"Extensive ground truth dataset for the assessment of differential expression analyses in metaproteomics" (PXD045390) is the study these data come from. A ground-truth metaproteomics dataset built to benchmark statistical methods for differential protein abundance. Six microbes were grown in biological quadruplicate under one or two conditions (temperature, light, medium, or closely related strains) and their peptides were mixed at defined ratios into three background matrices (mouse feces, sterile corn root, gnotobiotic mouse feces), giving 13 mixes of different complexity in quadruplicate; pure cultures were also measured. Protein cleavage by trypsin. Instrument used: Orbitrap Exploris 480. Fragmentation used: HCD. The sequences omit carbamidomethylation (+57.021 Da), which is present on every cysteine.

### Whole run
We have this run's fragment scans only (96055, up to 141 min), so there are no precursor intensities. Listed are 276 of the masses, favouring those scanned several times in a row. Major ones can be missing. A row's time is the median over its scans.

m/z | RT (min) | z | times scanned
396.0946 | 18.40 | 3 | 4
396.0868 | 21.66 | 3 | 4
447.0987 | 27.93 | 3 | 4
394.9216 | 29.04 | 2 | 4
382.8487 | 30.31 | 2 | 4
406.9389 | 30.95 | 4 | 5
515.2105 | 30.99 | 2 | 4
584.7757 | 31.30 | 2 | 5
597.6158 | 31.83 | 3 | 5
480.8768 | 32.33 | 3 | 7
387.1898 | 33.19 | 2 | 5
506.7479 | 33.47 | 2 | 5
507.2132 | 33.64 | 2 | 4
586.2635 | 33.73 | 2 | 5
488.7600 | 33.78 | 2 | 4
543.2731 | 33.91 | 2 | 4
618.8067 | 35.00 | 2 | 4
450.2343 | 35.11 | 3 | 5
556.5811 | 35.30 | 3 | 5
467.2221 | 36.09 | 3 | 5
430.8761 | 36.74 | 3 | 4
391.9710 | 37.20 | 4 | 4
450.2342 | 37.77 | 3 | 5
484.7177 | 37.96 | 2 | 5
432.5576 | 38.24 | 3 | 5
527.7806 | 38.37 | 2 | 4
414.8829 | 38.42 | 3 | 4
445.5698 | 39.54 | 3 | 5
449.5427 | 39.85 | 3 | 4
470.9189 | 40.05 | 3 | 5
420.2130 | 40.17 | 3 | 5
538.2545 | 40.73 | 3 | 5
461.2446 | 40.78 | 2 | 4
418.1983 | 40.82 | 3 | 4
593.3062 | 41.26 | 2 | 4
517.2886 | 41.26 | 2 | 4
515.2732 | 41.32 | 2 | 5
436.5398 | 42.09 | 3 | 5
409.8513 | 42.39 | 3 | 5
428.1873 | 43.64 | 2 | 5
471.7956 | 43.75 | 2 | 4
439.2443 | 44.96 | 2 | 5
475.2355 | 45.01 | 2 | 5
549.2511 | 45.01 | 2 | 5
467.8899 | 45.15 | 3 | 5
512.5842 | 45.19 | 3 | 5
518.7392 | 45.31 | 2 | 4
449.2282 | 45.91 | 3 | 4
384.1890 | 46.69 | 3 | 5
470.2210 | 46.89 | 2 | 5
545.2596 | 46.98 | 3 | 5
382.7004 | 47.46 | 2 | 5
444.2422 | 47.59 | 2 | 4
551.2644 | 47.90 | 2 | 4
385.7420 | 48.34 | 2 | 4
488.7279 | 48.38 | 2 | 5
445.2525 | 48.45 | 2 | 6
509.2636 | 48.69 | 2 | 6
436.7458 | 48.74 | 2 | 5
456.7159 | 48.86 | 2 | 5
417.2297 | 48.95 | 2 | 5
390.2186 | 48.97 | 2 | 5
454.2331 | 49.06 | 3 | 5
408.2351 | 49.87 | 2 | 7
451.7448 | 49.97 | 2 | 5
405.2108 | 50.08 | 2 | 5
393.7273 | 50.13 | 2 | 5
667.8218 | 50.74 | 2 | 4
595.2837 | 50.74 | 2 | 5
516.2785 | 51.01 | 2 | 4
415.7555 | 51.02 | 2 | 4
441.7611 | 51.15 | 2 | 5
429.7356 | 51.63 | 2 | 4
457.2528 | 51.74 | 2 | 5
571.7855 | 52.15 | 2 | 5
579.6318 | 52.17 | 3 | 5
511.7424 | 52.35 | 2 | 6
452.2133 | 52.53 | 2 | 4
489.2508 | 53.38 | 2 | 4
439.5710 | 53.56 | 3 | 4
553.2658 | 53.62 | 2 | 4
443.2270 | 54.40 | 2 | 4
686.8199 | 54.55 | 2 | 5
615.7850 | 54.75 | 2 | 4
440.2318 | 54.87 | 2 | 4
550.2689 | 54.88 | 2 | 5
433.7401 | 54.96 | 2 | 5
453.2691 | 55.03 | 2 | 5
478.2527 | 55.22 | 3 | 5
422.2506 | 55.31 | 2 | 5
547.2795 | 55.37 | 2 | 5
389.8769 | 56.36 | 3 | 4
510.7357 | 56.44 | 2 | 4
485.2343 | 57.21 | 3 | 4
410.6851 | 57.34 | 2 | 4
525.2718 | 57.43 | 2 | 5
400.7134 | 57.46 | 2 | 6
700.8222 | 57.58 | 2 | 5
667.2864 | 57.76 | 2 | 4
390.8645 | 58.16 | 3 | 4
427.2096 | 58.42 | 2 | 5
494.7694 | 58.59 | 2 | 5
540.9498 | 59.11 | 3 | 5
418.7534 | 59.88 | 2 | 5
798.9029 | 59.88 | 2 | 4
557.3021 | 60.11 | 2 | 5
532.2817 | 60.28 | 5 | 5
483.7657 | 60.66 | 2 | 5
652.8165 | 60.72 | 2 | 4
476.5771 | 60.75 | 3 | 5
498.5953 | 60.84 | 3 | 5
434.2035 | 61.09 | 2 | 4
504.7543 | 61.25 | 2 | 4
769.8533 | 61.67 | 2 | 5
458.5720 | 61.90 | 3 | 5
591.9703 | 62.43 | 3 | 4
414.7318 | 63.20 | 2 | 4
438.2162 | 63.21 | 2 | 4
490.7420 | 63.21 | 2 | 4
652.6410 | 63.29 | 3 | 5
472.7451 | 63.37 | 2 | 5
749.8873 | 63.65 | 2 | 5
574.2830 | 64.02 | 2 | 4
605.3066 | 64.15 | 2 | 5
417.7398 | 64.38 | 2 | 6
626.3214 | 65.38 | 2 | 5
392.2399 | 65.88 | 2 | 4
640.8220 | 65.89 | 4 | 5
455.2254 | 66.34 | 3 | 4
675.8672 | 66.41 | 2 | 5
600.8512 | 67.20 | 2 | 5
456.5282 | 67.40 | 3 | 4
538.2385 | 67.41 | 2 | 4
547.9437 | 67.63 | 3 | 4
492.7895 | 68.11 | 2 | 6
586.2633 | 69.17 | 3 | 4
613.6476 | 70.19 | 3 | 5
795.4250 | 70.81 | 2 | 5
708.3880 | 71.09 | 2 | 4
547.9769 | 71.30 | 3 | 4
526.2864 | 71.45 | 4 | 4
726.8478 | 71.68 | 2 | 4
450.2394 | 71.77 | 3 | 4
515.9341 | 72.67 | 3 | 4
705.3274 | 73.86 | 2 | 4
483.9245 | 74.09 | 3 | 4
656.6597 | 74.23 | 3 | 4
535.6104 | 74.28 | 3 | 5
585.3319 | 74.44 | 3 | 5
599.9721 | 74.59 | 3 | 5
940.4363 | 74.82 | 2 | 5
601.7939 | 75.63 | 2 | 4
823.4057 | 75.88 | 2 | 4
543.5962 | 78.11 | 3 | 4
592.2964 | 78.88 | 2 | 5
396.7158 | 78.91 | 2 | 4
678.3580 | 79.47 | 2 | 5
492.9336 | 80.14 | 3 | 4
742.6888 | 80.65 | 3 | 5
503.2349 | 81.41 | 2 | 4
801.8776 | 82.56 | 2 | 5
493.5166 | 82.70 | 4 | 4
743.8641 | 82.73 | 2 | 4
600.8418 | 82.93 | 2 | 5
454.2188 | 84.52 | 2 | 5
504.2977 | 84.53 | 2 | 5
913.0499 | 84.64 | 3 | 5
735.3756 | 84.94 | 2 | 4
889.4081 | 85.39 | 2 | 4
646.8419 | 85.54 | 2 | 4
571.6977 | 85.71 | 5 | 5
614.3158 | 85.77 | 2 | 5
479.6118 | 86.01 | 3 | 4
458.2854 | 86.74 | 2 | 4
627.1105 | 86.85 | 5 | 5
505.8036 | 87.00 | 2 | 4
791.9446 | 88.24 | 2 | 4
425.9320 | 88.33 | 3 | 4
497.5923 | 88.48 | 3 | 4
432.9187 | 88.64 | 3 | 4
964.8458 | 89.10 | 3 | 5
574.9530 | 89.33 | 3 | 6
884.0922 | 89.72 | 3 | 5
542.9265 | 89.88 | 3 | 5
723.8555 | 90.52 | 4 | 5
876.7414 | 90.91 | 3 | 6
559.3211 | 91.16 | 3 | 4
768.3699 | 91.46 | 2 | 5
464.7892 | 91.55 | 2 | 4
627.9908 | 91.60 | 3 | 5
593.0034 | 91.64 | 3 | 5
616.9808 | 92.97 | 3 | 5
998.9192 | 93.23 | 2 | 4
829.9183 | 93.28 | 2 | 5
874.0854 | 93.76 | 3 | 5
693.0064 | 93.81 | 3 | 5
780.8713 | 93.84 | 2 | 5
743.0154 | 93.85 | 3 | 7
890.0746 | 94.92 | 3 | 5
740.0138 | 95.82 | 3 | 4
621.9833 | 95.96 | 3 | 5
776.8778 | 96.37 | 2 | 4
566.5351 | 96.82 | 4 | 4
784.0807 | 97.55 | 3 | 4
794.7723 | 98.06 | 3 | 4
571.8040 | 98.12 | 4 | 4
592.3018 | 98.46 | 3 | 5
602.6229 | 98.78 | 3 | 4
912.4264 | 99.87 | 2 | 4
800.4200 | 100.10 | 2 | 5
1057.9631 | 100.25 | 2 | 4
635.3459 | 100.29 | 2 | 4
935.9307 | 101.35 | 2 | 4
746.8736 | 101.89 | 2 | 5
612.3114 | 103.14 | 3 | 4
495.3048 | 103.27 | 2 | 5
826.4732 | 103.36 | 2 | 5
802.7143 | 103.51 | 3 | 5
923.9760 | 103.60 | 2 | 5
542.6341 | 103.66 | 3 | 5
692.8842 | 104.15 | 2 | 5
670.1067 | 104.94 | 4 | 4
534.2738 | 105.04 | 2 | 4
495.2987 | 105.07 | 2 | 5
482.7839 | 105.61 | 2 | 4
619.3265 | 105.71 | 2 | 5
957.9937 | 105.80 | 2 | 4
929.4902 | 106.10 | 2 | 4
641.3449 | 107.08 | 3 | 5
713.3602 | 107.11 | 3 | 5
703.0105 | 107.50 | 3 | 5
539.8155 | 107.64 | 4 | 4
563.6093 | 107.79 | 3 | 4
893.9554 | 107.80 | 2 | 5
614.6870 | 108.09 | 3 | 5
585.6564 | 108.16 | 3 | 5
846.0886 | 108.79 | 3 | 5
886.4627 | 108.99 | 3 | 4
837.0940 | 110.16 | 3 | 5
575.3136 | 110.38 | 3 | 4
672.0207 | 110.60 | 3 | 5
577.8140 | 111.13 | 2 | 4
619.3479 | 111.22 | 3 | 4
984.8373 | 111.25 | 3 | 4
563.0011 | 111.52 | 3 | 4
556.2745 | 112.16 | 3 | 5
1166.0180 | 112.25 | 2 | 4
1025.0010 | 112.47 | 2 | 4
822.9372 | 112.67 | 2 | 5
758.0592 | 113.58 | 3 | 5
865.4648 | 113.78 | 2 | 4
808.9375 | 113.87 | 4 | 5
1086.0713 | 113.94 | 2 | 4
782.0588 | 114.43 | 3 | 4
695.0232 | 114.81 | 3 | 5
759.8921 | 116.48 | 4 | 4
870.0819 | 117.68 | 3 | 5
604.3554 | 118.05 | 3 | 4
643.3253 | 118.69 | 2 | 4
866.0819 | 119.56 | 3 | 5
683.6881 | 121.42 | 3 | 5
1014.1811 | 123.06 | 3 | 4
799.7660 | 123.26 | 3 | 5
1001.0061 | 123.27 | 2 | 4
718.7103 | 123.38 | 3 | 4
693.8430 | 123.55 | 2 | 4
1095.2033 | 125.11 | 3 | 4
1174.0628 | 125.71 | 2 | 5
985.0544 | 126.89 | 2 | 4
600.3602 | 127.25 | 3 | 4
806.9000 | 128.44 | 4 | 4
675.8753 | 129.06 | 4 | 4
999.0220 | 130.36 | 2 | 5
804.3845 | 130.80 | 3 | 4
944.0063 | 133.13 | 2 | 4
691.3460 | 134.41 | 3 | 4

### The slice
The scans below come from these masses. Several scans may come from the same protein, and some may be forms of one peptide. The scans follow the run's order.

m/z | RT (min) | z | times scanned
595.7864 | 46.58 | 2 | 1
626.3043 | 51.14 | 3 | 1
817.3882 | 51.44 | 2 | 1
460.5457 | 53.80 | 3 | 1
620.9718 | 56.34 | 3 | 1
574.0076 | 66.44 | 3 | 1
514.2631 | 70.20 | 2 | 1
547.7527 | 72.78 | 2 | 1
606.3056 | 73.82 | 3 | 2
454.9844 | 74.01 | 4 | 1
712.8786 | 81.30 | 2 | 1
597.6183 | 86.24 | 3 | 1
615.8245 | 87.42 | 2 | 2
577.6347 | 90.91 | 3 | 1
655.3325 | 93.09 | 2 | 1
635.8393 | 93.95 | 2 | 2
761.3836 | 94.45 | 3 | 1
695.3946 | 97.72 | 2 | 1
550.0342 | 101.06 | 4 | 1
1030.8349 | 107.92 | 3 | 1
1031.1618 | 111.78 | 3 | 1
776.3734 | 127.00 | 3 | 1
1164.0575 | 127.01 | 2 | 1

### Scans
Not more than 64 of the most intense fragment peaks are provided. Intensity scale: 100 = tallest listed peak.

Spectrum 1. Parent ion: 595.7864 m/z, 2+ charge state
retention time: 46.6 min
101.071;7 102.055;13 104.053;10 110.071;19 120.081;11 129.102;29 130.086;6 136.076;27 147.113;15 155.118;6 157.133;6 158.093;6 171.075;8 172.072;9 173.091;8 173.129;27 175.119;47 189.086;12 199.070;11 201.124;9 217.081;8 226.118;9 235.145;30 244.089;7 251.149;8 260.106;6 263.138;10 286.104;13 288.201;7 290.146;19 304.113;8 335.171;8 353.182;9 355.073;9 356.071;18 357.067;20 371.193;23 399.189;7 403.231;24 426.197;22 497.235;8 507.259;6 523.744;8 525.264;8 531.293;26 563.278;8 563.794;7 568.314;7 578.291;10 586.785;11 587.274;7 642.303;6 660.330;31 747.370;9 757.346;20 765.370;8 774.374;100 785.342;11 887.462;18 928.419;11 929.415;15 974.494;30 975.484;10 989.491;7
Candidate sequences:
1. ESSINEQIDR [very strong]
Annotation: y1 175.12; y2 290.15; y3 403.23; y4 531.29; y5 660.33; y6 774.37; y7 887.46; y8 974.49; b2 217.08; b3 304.11; y1-NH3 158.09; y6-NH3 757.35; b2-H2O 199.07; b3-H2O 286.10; b4-H2O 399.19; a1 102.06; a2 189.09; p-H2O 2+ 586.79; p-NH3 2+ 587.27; int. SI-CO 173.13; int. SI 201.12; int. EQI-H2O 353.18; int. EQI 371.19; imm(Q) 101.07

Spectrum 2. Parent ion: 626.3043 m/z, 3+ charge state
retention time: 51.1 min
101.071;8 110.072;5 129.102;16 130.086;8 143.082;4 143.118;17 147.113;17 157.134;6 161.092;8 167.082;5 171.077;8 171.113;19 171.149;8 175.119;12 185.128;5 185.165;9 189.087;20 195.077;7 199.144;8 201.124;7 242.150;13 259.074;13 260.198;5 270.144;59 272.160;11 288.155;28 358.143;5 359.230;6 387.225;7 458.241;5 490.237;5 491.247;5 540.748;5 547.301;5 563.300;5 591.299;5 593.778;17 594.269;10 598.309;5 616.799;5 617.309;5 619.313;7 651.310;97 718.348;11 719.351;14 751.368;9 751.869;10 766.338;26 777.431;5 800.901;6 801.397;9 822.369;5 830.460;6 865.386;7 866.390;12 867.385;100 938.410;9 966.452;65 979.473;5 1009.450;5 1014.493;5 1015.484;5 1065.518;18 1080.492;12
Candidate sequences:
1. QM[+15.9949]VYNQEHGITPESVK selected as M+1 [moderate]
Annotation: y1 147.11; y7 2+ 387.23; y8 830.46; y13 2+ 751.37; y14 2+ 800.90; y1-H2O 129.10; y1-NH3 130.09; b2-NH3 259.07; b3-NH3 358.14; a1 101.07; imm(H) 110.07; y13 2+ M+1 751.87; y14 2+ M+1 801.40

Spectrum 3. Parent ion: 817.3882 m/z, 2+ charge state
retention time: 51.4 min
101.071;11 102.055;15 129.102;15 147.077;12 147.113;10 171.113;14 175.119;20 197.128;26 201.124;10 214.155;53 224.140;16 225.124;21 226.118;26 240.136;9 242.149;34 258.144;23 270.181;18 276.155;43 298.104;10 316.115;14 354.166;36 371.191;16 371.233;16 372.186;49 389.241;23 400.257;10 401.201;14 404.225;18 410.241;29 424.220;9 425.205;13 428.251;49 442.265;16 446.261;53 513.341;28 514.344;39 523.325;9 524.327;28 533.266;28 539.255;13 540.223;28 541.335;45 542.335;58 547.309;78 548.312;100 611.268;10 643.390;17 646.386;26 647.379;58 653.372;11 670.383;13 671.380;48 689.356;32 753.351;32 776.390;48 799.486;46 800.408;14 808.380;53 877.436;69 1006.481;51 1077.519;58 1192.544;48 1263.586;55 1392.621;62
Candidate sequences:
1. QLEADAETSGVETQR [very strong]
Annotation: y1 175.12; y3 404.23; y4 533.27; y6 689.36; y7 776.39; y8 877.44; y9 1006.48; y10 1077.52; y10 2+ 539.26; y11 1192.54; y12 1263.59; y13 1392.62; y14 2+ 753.35; b2 242.15; b3 371.19; b2-H2O 224.14; b2-NH3 225.12; b3-NH3 354.17; b4-H2O 424.22; b4-NH3 425.21; b5-NH3 540.22; b6-NH3 611.27; a1 101.07; a2 214.16; p-H2O 2+ 808.38; int. EAD-H2O 298.10; int. EAD 316.12; imm(E) 102.06

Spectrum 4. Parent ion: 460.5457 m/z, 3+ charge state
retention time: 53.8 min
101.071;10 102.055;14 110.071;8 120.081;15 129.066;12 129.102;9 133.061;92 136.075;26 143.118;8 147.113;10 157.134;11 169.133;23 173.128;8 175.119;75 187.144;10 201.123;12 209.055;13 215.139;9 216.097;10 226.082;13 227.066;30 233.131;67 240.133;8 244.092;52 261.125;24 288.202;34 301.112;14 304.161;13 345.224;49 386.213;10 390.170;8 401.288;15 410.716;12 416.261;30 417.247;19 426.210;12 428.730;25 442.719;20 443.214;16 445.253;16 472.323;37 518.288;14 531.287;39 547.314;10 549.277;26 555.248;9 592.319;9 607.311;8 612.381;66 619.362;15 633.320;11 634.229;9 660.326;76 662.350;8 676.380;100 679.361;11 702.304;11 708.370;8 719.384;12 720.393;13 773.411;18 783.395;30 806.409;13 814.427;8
Candidate sequences:
1. YMHSDIDTLER [strong]
Annotation: y1 175.12; y2 304.16; y3 417.25; y4 518.29; y5 633.32; b5 634.23; imm(E) 102.06; imm(H) 110.07; imm(Y) 136.08
Probably mixed in: M[+15.9949]LEDAGLR [z=2] - b2 261.13; y2 288.20; y3 345.22; b3 390.17; y4 416.26; y5 531.29; y6 660.33; y7 773.41

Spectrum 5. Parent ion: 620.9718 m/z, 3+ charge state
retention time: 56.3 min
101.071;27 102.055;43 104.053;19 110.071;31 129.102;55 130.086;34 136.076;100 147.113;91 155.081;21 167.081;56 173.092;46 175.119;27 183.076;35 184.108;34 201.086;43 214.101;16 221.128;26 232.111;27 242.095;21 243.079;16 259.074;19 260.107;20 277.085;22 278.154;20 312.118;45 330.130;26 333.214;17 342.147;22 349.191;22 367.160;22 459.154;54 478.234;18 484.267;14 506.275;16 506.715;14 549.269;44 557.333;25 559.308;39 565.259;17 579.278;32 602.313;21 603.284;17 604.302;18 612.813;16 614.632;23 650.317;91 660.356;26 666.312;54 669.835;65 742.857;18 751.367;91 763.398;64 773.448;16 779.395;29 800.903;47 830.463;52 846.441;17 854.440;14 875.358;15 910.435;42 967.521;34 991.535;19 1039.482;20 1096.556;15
Candidate sequences:
1. QMVYNQEHGITPESVK selected as M+1 [very strong]
Annotation: y1 147.11; y3 333.21; y5 559.31; y6 660.36; y7 773.45; y8 830.46; y9 967.52; y9 2+ 484.27; y10 1096.56; y11 2+ 612.81; y12 2+ 669.84; y13 2+ 751.37; y14 2+ 800.90; b2 260.11; y1-H2O 129.10; y1-NH3 130.09; y11-NH3 2+ 604.30; y13-NH3 2+ 742.86; b2-H2O 242.10; b2-NH3 243.08; b3-NH3 342.15; b8-H2O 2+ 506.72; a1 101.07; a2 232.11; p-H2O 3+ 614.63; imm(E) 102.06; imm(M) 104.05; imm(H) 110.07; imm(Y) 136.08

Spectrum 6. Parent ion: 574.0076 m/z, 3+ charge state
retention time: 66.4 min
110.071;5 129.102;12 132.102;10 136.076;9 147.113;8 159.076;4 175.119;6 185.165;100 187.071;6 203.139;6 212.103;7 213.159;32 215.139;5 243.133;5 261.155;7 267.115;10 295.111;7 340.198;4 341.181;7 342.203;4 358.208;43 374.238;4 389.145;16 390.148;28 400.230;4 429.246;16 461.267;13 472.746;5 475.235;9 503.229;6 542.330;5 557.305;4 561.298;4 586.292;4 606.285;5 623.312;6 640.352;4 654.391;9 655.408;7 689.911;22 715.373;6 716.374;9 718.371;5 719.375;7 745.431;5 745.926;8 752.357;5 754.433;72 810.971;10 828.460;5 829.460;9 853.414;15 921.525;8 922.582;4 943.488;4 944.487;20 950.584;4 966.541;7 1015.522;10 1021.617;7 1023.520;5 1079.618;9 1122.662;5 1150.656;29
Candidate sequences:
1. VIEATQRPAVILAPNK [very strong]
Annotation: y1 147.11; y2 261.16; y3 358.21; y4 429.25; y5 542.33; y6 655.41; y9 922.58; y12 2+ 654.39; y13 2+ 689.91; y14 2+ 754.43; y15 2+ 810.97; b2 213.16; b3 342.20; b9 966.54; y1-H2O 129.10; y3-H2O 340.20; y3-NH3 341.18; y14-H2O 2+ 745.43; y14-NH3 2+ 745.93; a2 185.17; int. PN 212.10; int. IE-CO 215.14; int. IE 243.13
Probably mixed in: IRTGETGIDAI [z=2] - y1 132.10; y2 203.14; b5 557.31; b7 715.37; b8 828.46; b9 943.49

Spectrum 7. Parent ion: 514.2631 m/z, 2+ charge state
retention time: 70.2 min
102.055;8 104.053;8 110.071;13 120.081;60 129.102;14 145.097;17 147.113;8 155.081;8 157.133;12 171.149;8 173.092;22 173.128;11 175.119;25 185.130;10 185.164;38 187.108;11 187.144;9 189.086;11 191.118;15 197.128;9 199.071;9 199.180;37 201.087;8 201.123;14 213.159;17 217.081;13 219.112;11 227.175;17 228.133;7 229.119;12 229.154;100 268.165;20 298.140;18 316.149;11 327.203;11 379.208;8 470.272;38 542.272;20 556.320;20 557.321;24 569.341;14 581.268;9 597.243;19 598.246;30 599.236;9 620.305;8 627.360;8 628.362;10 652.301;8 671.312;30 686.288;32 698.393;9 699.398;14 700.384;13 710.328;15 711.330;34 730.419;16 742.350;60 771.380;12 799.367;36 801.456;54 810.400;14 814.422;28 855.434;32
Candidate sequences:
1. ATLAEYGFR [strong]
Annotation: y1 175.12; y3 379.21; y4 542.27; y5 671.31; y6 742.35; y7 855.43; b2 173.09; b2-H2O 155.08; b3-H2O 268.17; a2 145.10; imm(E) 102.06; imm(F) 120.08

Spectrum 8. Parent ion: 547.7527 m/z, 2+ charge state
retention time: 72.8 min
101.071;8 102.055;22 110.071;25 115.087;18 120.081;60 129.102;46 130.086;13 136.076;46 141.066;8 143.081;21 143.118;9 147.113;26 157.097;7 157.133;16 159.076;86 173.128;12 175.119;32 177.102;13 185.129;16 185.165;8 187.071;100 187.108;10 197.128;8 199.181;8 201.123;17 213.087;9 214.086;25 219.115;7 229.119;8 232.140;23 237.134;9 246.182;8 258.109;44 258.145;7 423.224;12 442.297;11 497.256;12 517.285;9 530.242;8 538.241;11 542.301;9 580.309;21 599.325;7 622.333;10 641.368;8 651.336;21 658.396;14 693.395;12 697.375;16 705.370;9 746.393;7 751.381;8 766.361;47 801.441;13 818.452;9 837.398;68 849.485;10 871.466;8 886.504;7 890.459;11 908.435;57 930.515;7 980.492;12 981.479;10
Candidate sequences:
1. DAAADLDFEK [very strong]
Annotation: y1 147.11; y3 423.22; y5 651.34; y6 766.36; y7 837.40; y8 908.44; b2 187.07; b3 258.11; y1-H2O 129.10; y1-NH3 130.09; y2-H2O 258.15; a2 159.08; int. AA-CO 115.09; int. AA 143.08; int. DL-CO 201.12; int. DL 229.12; imm(E) 102.06; imm(F) 120.08

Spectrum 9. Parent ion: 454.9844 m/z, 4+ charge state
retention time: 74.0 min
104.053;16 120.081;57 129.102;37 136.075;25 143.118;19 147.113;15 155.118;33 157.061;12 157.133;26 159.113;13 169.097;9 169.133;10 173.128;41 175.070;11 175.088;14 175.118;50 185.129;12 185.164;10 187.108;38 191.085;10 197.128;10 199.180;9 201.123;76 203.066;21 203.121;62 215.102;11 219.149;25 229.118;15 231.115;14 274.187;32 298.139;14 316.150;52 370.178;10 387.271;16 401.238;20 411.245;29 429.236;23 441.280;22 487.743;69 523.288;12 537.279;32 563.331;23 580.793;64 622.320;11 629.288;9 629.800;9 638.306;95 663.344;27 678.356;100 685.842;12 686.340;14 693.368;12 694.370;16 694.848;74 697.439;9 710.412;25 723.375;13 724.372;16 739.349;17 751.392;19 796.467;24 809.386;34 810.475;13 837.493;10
Candidate sequences:
1. ISDILDSVYERDHVR [very strong]
Annotation: y1 175.12; y2 274.19; y3 411.25; y7 2+ 487.74; y8 2+ 537.28; y9 2+ 580.79; y10 2+ 638.31; y11 2+ 694.85; y12 2+ 751.39; b2 201.12; b3 316.15; b4 429.24; y11-H2O 2+ 685.84; y11-NH3 2+ 686.34; b3-H2O 298.14; a2 173.13; a4 401.24; int. SV-CO 159.11; int. SV-H2O 169.10; int. SD-CO 175.07; int. SV 187.11; int. SD 203.07; int. DI 229.12; imm(Y) 136.08

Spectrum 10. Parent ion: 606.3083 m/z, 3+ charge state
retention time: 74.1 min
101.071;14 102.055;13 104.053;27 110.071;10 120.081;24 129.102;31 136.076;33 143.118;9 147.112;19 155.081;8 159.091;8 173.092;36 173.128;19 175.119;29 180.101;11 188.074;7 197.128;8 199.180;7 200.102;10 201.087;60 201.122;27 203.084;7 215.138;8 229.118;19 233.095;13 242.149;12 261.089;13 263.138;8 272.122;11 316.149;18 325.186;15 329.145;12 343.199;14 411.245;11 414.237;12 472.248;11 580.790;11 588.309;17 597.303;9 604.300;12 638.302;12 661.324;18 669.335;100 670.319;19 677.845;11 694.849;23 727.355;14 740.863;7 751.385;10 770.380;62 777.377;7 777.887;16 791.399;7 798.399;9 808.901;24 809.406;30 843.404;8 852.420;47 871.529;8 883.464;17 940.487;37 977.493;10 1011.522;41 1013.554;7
The same neutral mass as scan 9, at another charge and at about the same time. Recurring here: that scan's b2, b3, y1, y3, y9 2+, y10 2+, y11 2+ and y12 2+.
Candidate sequences:
1. ISDILDSVYERDHVR [very strong]
Annotation: y1 175.12; y3 411.25; y9 2+ 580.79; y10 2+ 638.30; y11 2+ 694.85; y12 2+ 751.39; y13 2+ 808.90; y14 2+ 852.42; b2 201.12; b3 316.15; y14-H2O 2+ 843.40; a2 173.13; imm(E) 102.06; imm(H) 110.07; imm(Y) 136.08; y13 2+ M+1 809.41

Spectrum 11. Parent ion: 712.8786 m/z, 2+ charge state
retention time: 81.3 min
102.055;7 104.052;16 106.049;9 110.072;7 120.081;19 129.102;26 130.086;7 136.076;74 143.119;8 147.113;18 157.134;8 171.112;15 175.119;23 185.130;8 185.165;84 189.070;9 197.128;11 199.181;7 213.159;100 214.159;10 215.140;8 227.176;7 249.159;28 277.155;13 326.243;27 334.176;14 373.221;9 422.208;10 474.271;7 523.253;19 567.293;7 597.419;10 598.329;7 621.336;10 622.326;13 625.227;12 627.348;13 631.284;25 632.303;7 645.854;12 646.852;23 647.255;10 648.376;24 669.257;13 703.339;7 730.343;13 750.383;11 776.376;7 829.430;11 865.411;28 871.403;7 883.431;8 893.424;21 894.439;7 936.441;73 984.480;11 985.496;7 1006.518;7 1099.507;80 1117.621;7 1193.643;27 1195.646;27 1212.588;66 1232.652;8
Candidate sequences:
1. VILYADQVTGSMK [very strong]
Annotation: y1 147.11; y4 422.21; y5 523.25; y6 622.33; y7 750.38; y8 865.41; y9 936.44; y10 1099.51; y11 1212.59; b2 213.16; b3 326.24; y1-H2O 129.10; y1-NH3 130.09; a2 185.17; int. IL-CO 199.18; int. IL 227.18; int. LY-CO 249.16; int. LY 277.16; imm(M) 104.05; imm(Y) 136.08

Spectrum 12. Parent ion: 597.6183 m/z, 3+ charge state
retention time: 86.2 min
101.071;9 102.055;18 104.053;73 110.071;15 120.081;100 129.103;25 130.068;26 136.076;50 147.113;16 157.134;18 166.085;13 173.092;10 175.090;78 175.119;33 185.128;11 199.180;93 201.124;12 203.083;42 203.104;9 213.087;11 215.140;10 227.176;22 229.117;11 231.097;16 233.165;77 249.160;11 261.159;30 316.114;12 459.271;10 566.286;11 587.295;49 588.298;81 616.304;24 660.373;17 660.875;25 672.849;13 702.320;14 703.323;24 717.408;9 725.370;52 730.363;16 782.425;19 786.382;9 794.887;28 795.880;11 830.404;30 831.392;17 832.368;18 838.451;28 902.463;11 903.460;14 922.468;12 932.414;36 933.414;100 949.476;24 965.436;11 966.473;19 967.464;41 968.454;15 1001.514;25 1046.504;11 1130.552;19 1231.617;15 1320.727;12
Candidate sequences:
1. MAEDLTEYLHEQGVR [very strong]
Annotation: y1 175.12; y4 459.27; y5 588.30; y6 725.37; y7 838.45; y8 1001.51; y9 1130.55; y10 1231.62; y10 2+ 616.30; y11 2+ 672.85; y12 2+ 730.36; y13 2+ 794.89; y14 2+ 830.40; b2 203.08; y13-NH3 2+ 786.38; a2 175.09; int. AED 316.11; imm(Q) 101.07; imm(E) 102.06; imm(M) 104.05; imm(H) 110.07; imm(Y) 136.08

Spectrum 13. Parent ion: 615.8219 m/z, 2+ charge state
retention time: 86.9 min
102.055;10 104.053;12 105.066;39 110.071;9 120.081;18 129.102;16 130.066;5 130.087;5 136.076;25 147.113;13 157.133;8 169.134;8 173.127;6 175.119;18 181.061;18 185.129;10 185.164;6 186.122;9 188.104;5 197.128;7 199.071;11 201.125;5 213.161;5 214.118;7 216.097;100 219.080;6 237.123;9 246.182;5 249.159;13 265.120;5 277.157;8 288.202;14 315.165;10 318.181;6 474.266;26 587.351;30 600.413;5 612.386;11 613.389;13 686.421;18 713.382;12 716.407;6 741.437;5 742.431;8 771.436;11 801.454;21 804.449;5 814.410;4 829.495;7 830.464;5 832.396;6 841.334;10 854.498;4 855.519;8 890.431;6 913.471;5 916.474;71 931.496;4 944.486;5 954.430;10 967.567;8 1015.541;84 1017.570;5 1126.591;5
Candidate sequences:
1. SQVDDVLGEIR [very strong]
Annotation: y1 175.12; y2 288.20; y4 474.27; y5 587.35; y6 686.42; y7 801.45; y8 916.47; y9 1015.54; b2 216.10; b3 315.17; b2-NH3 199.07; a2 188.10; int. VL-CO 185.16; int. VL 213.16; imm(E) 102.06

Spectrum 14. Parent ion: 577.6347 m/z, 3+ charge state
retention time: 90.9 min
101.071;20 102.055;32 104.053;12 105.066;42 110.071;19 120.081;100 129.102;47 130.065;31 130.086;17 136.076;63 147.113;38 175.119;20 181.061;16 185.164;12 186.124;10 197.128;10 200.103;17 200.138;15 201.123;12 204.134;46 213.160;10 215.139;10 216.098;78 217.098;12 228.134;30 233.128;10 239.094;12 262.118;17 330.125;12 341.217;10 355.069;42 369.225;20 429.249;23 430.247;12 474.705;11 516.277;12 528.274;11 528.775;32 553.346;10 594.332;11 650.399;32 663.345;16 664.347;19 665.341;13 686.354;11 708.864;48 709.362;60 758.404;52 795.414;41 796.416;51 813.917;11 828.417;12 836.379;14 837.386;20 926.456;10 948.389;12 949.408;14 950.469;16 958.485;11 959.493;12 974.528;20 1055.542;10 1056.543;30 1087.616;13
Compared with scan 13, the neutral mass is about 500.25 Da heavier. Shared peaks include scan 13's b2. Moved by the same mass: scan 13's y4 to 974.53 (y9 here), y5 to 1087.62 (y10 here).
Candidate sequences:
1. SQVDDVLGEIRETAAK [strong]
Annotation: y1 147.11; y9 974.53; y10 1087.62; y13 2+ 708.86; y14 2+ 758.40; b2 216.10; y1-H2O 129.10; y1-NH3 130.09; y2-H2O 200.14; y2-NH3 201.12; y15-NH3 2+ 813.92; imm(Q) 101.07; imm(E) 102.06; b2 M+1 217.10; y13 2+ M+1 709.36

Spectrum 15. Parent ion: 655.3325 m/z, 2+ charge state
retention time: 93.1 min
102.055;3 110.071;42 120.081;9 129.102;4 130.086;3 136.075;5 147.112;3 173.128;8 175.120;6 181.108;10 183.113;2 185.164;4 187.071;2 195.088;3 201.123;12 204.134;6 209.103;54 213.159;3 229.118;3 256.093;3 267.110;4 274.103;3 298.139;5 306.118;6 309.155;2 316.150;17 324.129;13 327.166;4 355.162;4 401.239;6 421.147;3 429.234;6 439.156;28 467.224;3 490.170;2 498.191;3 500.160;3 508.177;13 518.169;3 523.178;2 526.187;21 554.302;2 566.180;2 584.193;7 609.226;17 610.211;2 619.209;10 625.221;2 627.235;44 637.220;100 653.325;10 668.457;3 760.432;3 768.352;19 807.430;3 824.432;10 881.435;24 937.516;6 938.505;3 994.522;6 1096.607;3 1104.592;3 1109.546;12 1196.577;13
Relative to scan 10, this peptide measures about 507.25 Da lighter. The peaks in common include that scan's b2, b3 and y1. Shifted by that mass, divided by the ion's charge: that scan's y9 2+ to 327.17 (y5 2+ here).
Candidate sequences:
1. ISDILDSVYER [very strong]
Annotation: y1 175.12; y3 467.22; y5 653.33; y5 2+ 327.17; y6 768.35; y7 881.44; y8 994.52; y9 1109.55; y10 1196.58; b2 201.12; b3 316.15; b4 429.23; b2-H2O 183.11; b3-H2O 298.14; a2 173.13; a4 401.24; imm(E) 102.06; imm(Y) 136.08

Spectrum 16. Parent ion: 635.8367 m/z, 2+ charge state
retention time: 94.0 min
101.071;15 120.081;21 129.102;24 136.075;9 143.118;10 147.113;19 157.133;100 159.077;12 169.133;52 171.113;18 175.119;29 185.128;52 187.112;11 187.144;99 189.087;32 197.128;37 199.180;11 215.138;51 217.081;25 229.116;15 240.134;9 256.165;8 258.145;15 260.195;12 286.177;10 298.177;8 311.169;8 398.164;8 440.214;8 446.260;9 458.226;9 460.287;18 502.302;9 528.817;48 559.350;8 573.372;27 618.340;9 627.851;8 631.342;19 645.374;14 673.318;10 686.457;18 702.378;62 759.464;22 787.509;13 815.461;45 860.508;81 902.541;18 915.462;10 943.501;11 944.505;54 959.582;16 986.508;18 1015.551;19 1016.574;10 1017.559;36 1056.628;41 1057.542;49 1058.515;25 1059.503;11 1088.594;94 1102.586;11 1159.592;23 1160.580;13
Candidate sequences:
1. TLAAQLYSEFK [strong]
Annotation: y1 147.11; y5 673.32; b2 215.14; b3 286.18; y1-H2O 129.10; b2-H2O 197.13; a2 187.14; imm(Q) 101.07; imm(F) 120.08; imm(Y) 136.08

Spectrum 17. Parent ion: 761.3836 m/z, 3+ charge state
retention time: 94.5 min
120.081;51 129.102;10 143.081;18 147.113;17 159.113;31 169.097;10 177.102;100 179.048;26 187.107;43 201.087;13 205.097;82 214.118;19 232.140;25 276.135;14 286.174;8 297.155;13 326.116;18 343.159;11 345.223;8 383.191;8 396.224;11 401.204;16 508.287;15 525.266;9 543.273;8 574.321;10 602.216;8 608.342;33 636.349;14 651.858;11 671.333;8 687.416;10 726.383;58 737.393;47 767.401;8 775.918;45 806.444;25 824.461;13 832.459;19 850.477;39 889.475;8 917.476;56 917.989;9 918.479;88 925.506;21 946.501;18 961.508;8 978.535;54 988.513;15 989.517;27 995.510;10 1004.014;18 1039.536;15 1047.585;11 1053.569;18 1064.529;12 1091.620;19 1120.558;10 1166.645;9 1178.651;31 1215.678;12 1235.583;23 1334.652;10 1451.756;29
Candidate sequences:
1. GFADGGNLVGNNLQTHLNALEK [strong]
Annotation: y1 147.11; y5 574.32; y7 824.46; y8 925.51; y9 1053.57; y10 1166.65; y13 1451.76; y13 2+ 726.38; y14 2+ 775.92; y15 2+ 832.46; y16 2+ 889.48; y17 2+ 917.99; y18 2+ 946.50; y20 2+ 1039.54; b2 205.10; b3 276.14; b20 2+ 1004.01; y1-H2O 129.10; y7-H2O 806.44; y14-NH3 2+ 767.40; b7-NH3 602.22; a2 177.10; imm(F) 120.08
Probably mixed in: AAAESLQLTQYLGR [z=2] - b2 143.08; b3 214.12; y2 232.14; b4 343.16; y3 345.22; y4 508.29; b6 543.27; y5 636.35; b7 671.33; y6 737.39; y7 850.48; y8 978.54; y9 1091.62; y10 1178.65

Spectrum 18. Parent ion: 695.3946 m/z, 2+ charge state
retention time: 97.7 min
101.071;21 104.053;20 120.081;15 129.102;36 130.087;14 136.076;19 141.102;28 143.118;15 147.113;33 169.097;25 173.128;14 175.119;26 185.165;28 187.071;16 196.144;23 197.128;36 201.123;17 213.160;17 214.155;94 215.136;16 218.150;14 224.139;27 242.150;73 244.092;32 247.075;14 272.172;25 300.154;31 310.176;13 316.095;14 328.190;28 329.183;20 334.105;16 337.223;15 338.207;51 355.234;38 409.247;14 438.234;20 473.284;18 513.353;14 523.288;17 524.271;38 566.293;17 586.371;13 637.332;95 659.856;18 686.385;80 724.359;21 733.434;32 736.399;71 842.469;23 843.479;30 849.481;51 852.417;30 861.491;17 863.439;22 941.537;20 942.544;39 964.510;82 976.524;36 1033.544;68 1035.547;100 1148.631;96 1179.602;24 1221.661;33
Candidate sequences:
1. QLLADLVAQQYK [very strong]
Annotation: y1 147.11; y2 310.18; y3 438.23; y4 566.29; y5 637.33; y6 736.40; y7 849.48; y8 964.51; y9 1035.55; y10 1148.63; b2 242.15; b3 355.23; y1-H2O 129.10; y1-NH3 130.09; b2-H2O 224.14; b3-H2O 337.22; b3-NH3 338.21; b4-NH3 409.25; b5-H2O 523.29; b5-NH3 524.27; a1 101.07; a2 214.16; p-H2O 2+ 686.39; int. LV-CO 185.17; int. AD 187.07; int. LV 213.16; int. LAD 300.15; imm(Y) 136.08

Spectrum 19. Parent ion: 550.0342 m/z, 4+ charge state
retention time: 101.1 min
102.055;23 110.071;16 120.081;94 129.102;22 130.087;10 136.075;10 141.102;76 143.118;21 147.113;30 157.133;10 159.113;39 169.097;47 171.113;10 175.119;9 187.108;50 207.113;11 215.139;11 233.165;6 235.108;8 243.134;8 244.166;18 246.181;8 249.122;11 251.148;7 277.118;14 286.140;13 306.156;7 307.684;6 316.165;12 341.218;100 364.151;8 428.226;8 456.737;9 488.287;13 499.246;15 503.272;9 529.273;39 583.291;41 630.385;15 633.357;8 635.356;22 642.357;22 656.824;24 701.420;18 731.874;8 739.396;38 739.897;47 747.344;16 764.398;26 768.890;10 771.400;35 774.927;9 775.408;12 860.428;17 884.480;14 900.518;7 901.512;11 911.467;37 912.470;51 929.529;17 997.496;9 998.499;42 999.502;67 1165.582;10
Candidate sequences:
1. VRGDTIELFPAHLEDAAWR selected as M+1 [very strong]
Annotation: y1 175.12; y4 503.27; y6 747.34; y7 860.43; y8 2+ 499.25; y10 1165.58; y10 2+ 583.29; y11 2+ 656.82; b4 428.23; b5 529.27; b6 642.36; b7 771.40; b8 884.48; y13-H2O 2+ 768.89; b2-NH3 2+ 120.08; int. PAH 306.16; int. FPA 316.17; imm(E) 102.06; imm(H) 110.07

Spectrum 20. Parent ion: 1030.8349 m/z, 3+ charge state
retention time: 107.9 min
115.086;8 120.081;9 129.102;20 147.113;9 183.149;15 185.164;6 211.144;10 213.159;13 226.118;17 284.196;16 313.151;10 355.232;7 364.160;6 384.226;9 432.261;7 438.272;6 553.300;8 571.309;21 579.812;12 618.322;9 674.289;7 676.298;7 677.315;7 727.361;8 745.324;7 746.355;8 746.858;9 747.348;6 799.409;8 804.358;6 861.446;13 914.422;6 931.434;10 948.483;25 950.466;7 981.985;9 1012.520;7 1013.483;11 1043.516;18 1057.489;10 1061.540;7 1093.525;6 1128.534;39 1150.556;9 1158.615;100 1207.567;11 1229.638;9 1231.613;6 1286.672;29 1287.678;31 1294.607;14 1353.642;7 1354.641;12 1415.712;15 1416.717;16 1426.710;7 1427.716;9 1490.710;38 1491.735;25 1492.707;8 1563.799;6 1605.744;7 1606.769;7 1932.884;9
Candidate sequences:
1. KSPAPNGFEEAPQSSFEGAPLSGSVADWVK selected as M+1 [strong]
Annotation: y1 147.11; y3 432.26; y5 618.32; y8 861.45; y9 948.48; y11 1158.62; y11 2+ 579.81; y12 1229.64; y13 1286.67; y14 1415.71; b4 384.23; b8 799.41; b10 1057.49; b11 1128.53; b13 1353.64; b13 2+ 677.32; y1-H2O 129.10; b12-H2O 1207.57; int. PL-CO 183.15; int. PL 211.14; int. PQ 226.12; int. PQS 313.15; int. PQSSFE 676.30; imm(F) 120.08; y13 M+1 1287.68; b13 M+1 1354.64; y14 M+1 1416.72

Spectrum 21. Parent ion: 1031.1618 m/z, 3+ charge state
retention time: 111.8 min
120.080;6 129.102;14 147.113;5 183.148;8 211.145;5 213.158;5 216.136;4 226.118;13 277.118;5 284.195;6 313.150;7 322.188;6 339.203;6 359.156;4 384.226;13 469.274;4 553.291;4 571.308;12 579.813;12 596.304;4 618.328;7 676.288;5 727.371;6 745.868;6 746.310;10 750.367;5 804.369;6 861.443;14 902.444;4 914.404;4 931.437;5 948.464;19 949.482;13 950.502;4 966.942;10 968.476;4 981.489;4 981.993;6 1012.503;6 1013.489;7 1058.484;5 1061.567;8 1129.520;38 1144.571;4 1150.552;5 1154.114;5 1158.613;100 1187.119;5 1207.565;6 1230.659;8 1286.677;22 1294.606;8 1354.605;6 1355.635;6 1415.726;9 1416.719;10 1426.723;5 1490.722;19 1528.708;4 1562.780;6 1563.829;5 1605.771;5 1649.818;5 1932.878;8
Candidate sequences:
1. KSPAPDGFEEAPQSSFEGAPLSGSVADWVK selected as M+1 [very strong]
Annotation: y1 147.11; y5 618.33; y8 861.44; y10 1061.57; y11 1158.61; y11 2+ 579.81; y13 1286.68; y14 1415.73; y15 1562.78; y16 1649.82; y19 2+ 981.49; b2 216.14; b4 384.23; b6 596.30; b10 1058.48; b11 1129.52; b15 1528.71; b19 1932.88; b19 2+ 966.94; y1-H2O 129.10; y11-NH3 2+ 571.31; int. PL-CO 183.15; int. PL 211.15; int. PQ 226.12; int. FE 277.12; int. PQS 313.15; int. GAPL 339.20; imm(F) 120.08; y19 2+ M+1 981.99; y14 M+1 1416.72

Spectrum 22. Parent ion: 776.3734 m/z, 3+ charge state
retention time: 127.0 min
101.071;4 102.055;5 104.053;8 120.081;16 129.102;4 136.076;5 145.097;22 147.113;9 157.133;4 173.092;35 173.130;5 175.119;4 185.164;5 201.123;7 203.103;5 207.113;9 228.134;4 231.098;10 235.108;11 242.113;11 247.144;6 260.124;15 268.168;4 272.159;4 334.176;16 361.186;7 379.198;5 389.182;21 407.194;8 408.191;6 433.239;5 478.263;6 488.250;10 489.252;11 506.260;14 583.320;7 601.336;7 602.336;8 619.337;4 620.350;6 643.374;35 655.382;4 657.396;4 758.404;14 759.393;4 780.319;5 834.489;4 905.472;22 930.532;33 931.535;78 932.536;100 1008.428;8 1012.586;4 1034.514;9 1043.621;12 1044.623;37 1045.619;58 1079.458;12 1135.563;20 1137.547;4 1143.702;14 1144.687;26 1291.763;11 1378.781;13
Candidate sequences:
1. ISMFGDEIDAITEFDPLTGQK [very strong]
Annotation: y1 147.11; y4 433.24; y6 643.37; y7 758.40; y8 905.47; y9 1034.51; y10 1135.56; b2 201.12; b7 780.32; b9 1008.43; b10 1079.46; y1-H2O 129.10; a2 173.13; imm(Q) 101.07; imm(E) 102.06; imm(M) 104.05; imm(F) 120.08
Probably mixed in: TASFVLPMLSLLEK [z=2] - b2 173.09; b3 260.12; b4 407.19; b5 506.26; y8 930.53; y9 1043.62

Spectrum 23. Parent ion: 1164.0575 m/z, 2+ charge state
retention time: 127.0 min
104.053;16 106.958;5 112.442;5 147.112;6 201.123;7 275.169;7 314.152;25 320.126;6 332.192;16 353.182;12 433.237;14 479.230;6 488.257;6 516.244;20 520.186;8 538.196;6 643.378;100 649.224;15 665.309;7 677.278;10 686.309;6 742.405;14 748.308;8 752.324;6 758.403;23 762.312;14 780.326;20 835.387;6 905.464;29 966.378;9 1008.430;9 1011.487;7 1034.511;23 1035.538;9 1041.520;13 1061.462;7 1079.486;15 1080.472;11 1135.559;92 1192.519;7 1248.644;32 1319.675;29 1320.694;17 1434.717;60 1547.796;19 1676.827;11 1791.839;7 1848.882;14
The same neutral mass as scan 22, at another charge and at about the same time. Recurring here: that scan's b9, y1, y4, y6, y7, y8, y9 and y10.
Candidate sequences:
1. ISMFGDEIDAITEFDPLTGQK [very strong]
Annotation: y1 147.11; y2 275.17; y3 332.19; y4 433.24; y6 643.38; y7 758.40; y8 905.46; y9 1034.51; y10 1135.56; y11 1248.64; y12 1319.68; y13 1434.72; y14 1547.80; y15 1676.83; y16 1791.84; y17 1848.88; b2 201.12; b4 479.23; b7 780.33; b9 1008.43; b10 1079.49; b3-H2O 314.15; b7-H2O 762.31; b10-H2O 1061.46; a7 752.32; int. FGD 320.13; imm(M) 104.05

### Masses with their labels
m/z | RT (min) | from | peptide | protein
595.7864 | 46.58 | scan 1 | ESSINEQIDR | uvrB
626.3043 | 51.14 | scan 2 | QM[+15.9949]VYNQEHGITPESVK selected as M+1 (uncertain) | uvrB, if the peptide is right
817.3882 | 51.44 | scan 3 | QLEADAETSGVETQR | uvrB
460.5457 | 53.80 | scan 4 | YMHSDIDTLER | uvrB
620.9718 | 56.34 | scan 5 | QMVYNQEHGITPESVK selected as M+1 | uvrB
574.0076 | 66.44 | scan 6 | VIEATQRPAVILAPNK | uvrB
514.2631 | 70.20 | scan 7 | ATLAEYGFR | uvrB
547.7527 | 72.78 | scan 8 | DAAADLDFEK | uvrB
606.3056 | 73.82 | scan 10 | ISDILDSVYERDHVR | uvrB
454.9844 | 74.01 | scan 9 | ISDILDSVYERDHVR | uvrB
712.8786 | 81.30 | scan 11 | VILYADQVTGSMK | uvrB
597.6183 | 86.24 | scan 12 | MAEDLTEYLHEQGVR | uvrB
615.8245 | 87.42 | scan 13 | SQVDDVLGEIR | uvrB
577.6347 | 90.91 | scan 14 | SQVDDVLGEIRETAAK | uvrB
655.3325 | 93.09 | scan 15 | ISDILDSVYER | uvrB
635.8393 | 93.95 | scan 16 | TLAAQLYSEFK | uvrB
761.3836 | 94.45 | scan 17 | GFADGGNLVGNNLQTHLNALEK | uvrB
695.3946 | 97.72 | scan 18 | QLLADLVAQQYK | uvrB
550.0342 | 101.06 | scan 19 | VRGDTIELFPAHLEDAAWR selected as M+1 | uvrB
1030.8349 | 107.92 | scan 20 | KSPAPNGFEEAPQSSFEGAPLSGSVADWVK selected as M+1 | -
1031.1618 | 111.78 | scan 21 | KSPAPDGFEEAPQSSFEGAPLSGSVADWVK selected as M+1 | uvrB (or a close relative)
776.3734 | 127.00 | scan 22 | ISMFGDEIDAITEFDPLTGQK | uvrB
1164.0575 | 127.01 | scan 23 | ISMFGDEIDAITEFDPLTGQK | uvrB

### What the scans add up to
- Scans 1, 3, 4, 5, 6, 7, 8, 9, 10, 11, 12, 13, 14, 15, 16, 17, 18, 19, 21, 22 and 23: 19 peptides of UvrABC system protein B (uvrB, Q1MF27, Rhizobium johnstonii). These scans cover residues 7-51, 212-238, 272-281, 331-342, 355-394, 519-527, 590-605, 618-632, 635-645, 710-722, 735-750, 753-767, 777-798 and 802-811 of its 1009 residues. 1 of the peptides could also come from a close relative. Scan 2 may belong here too.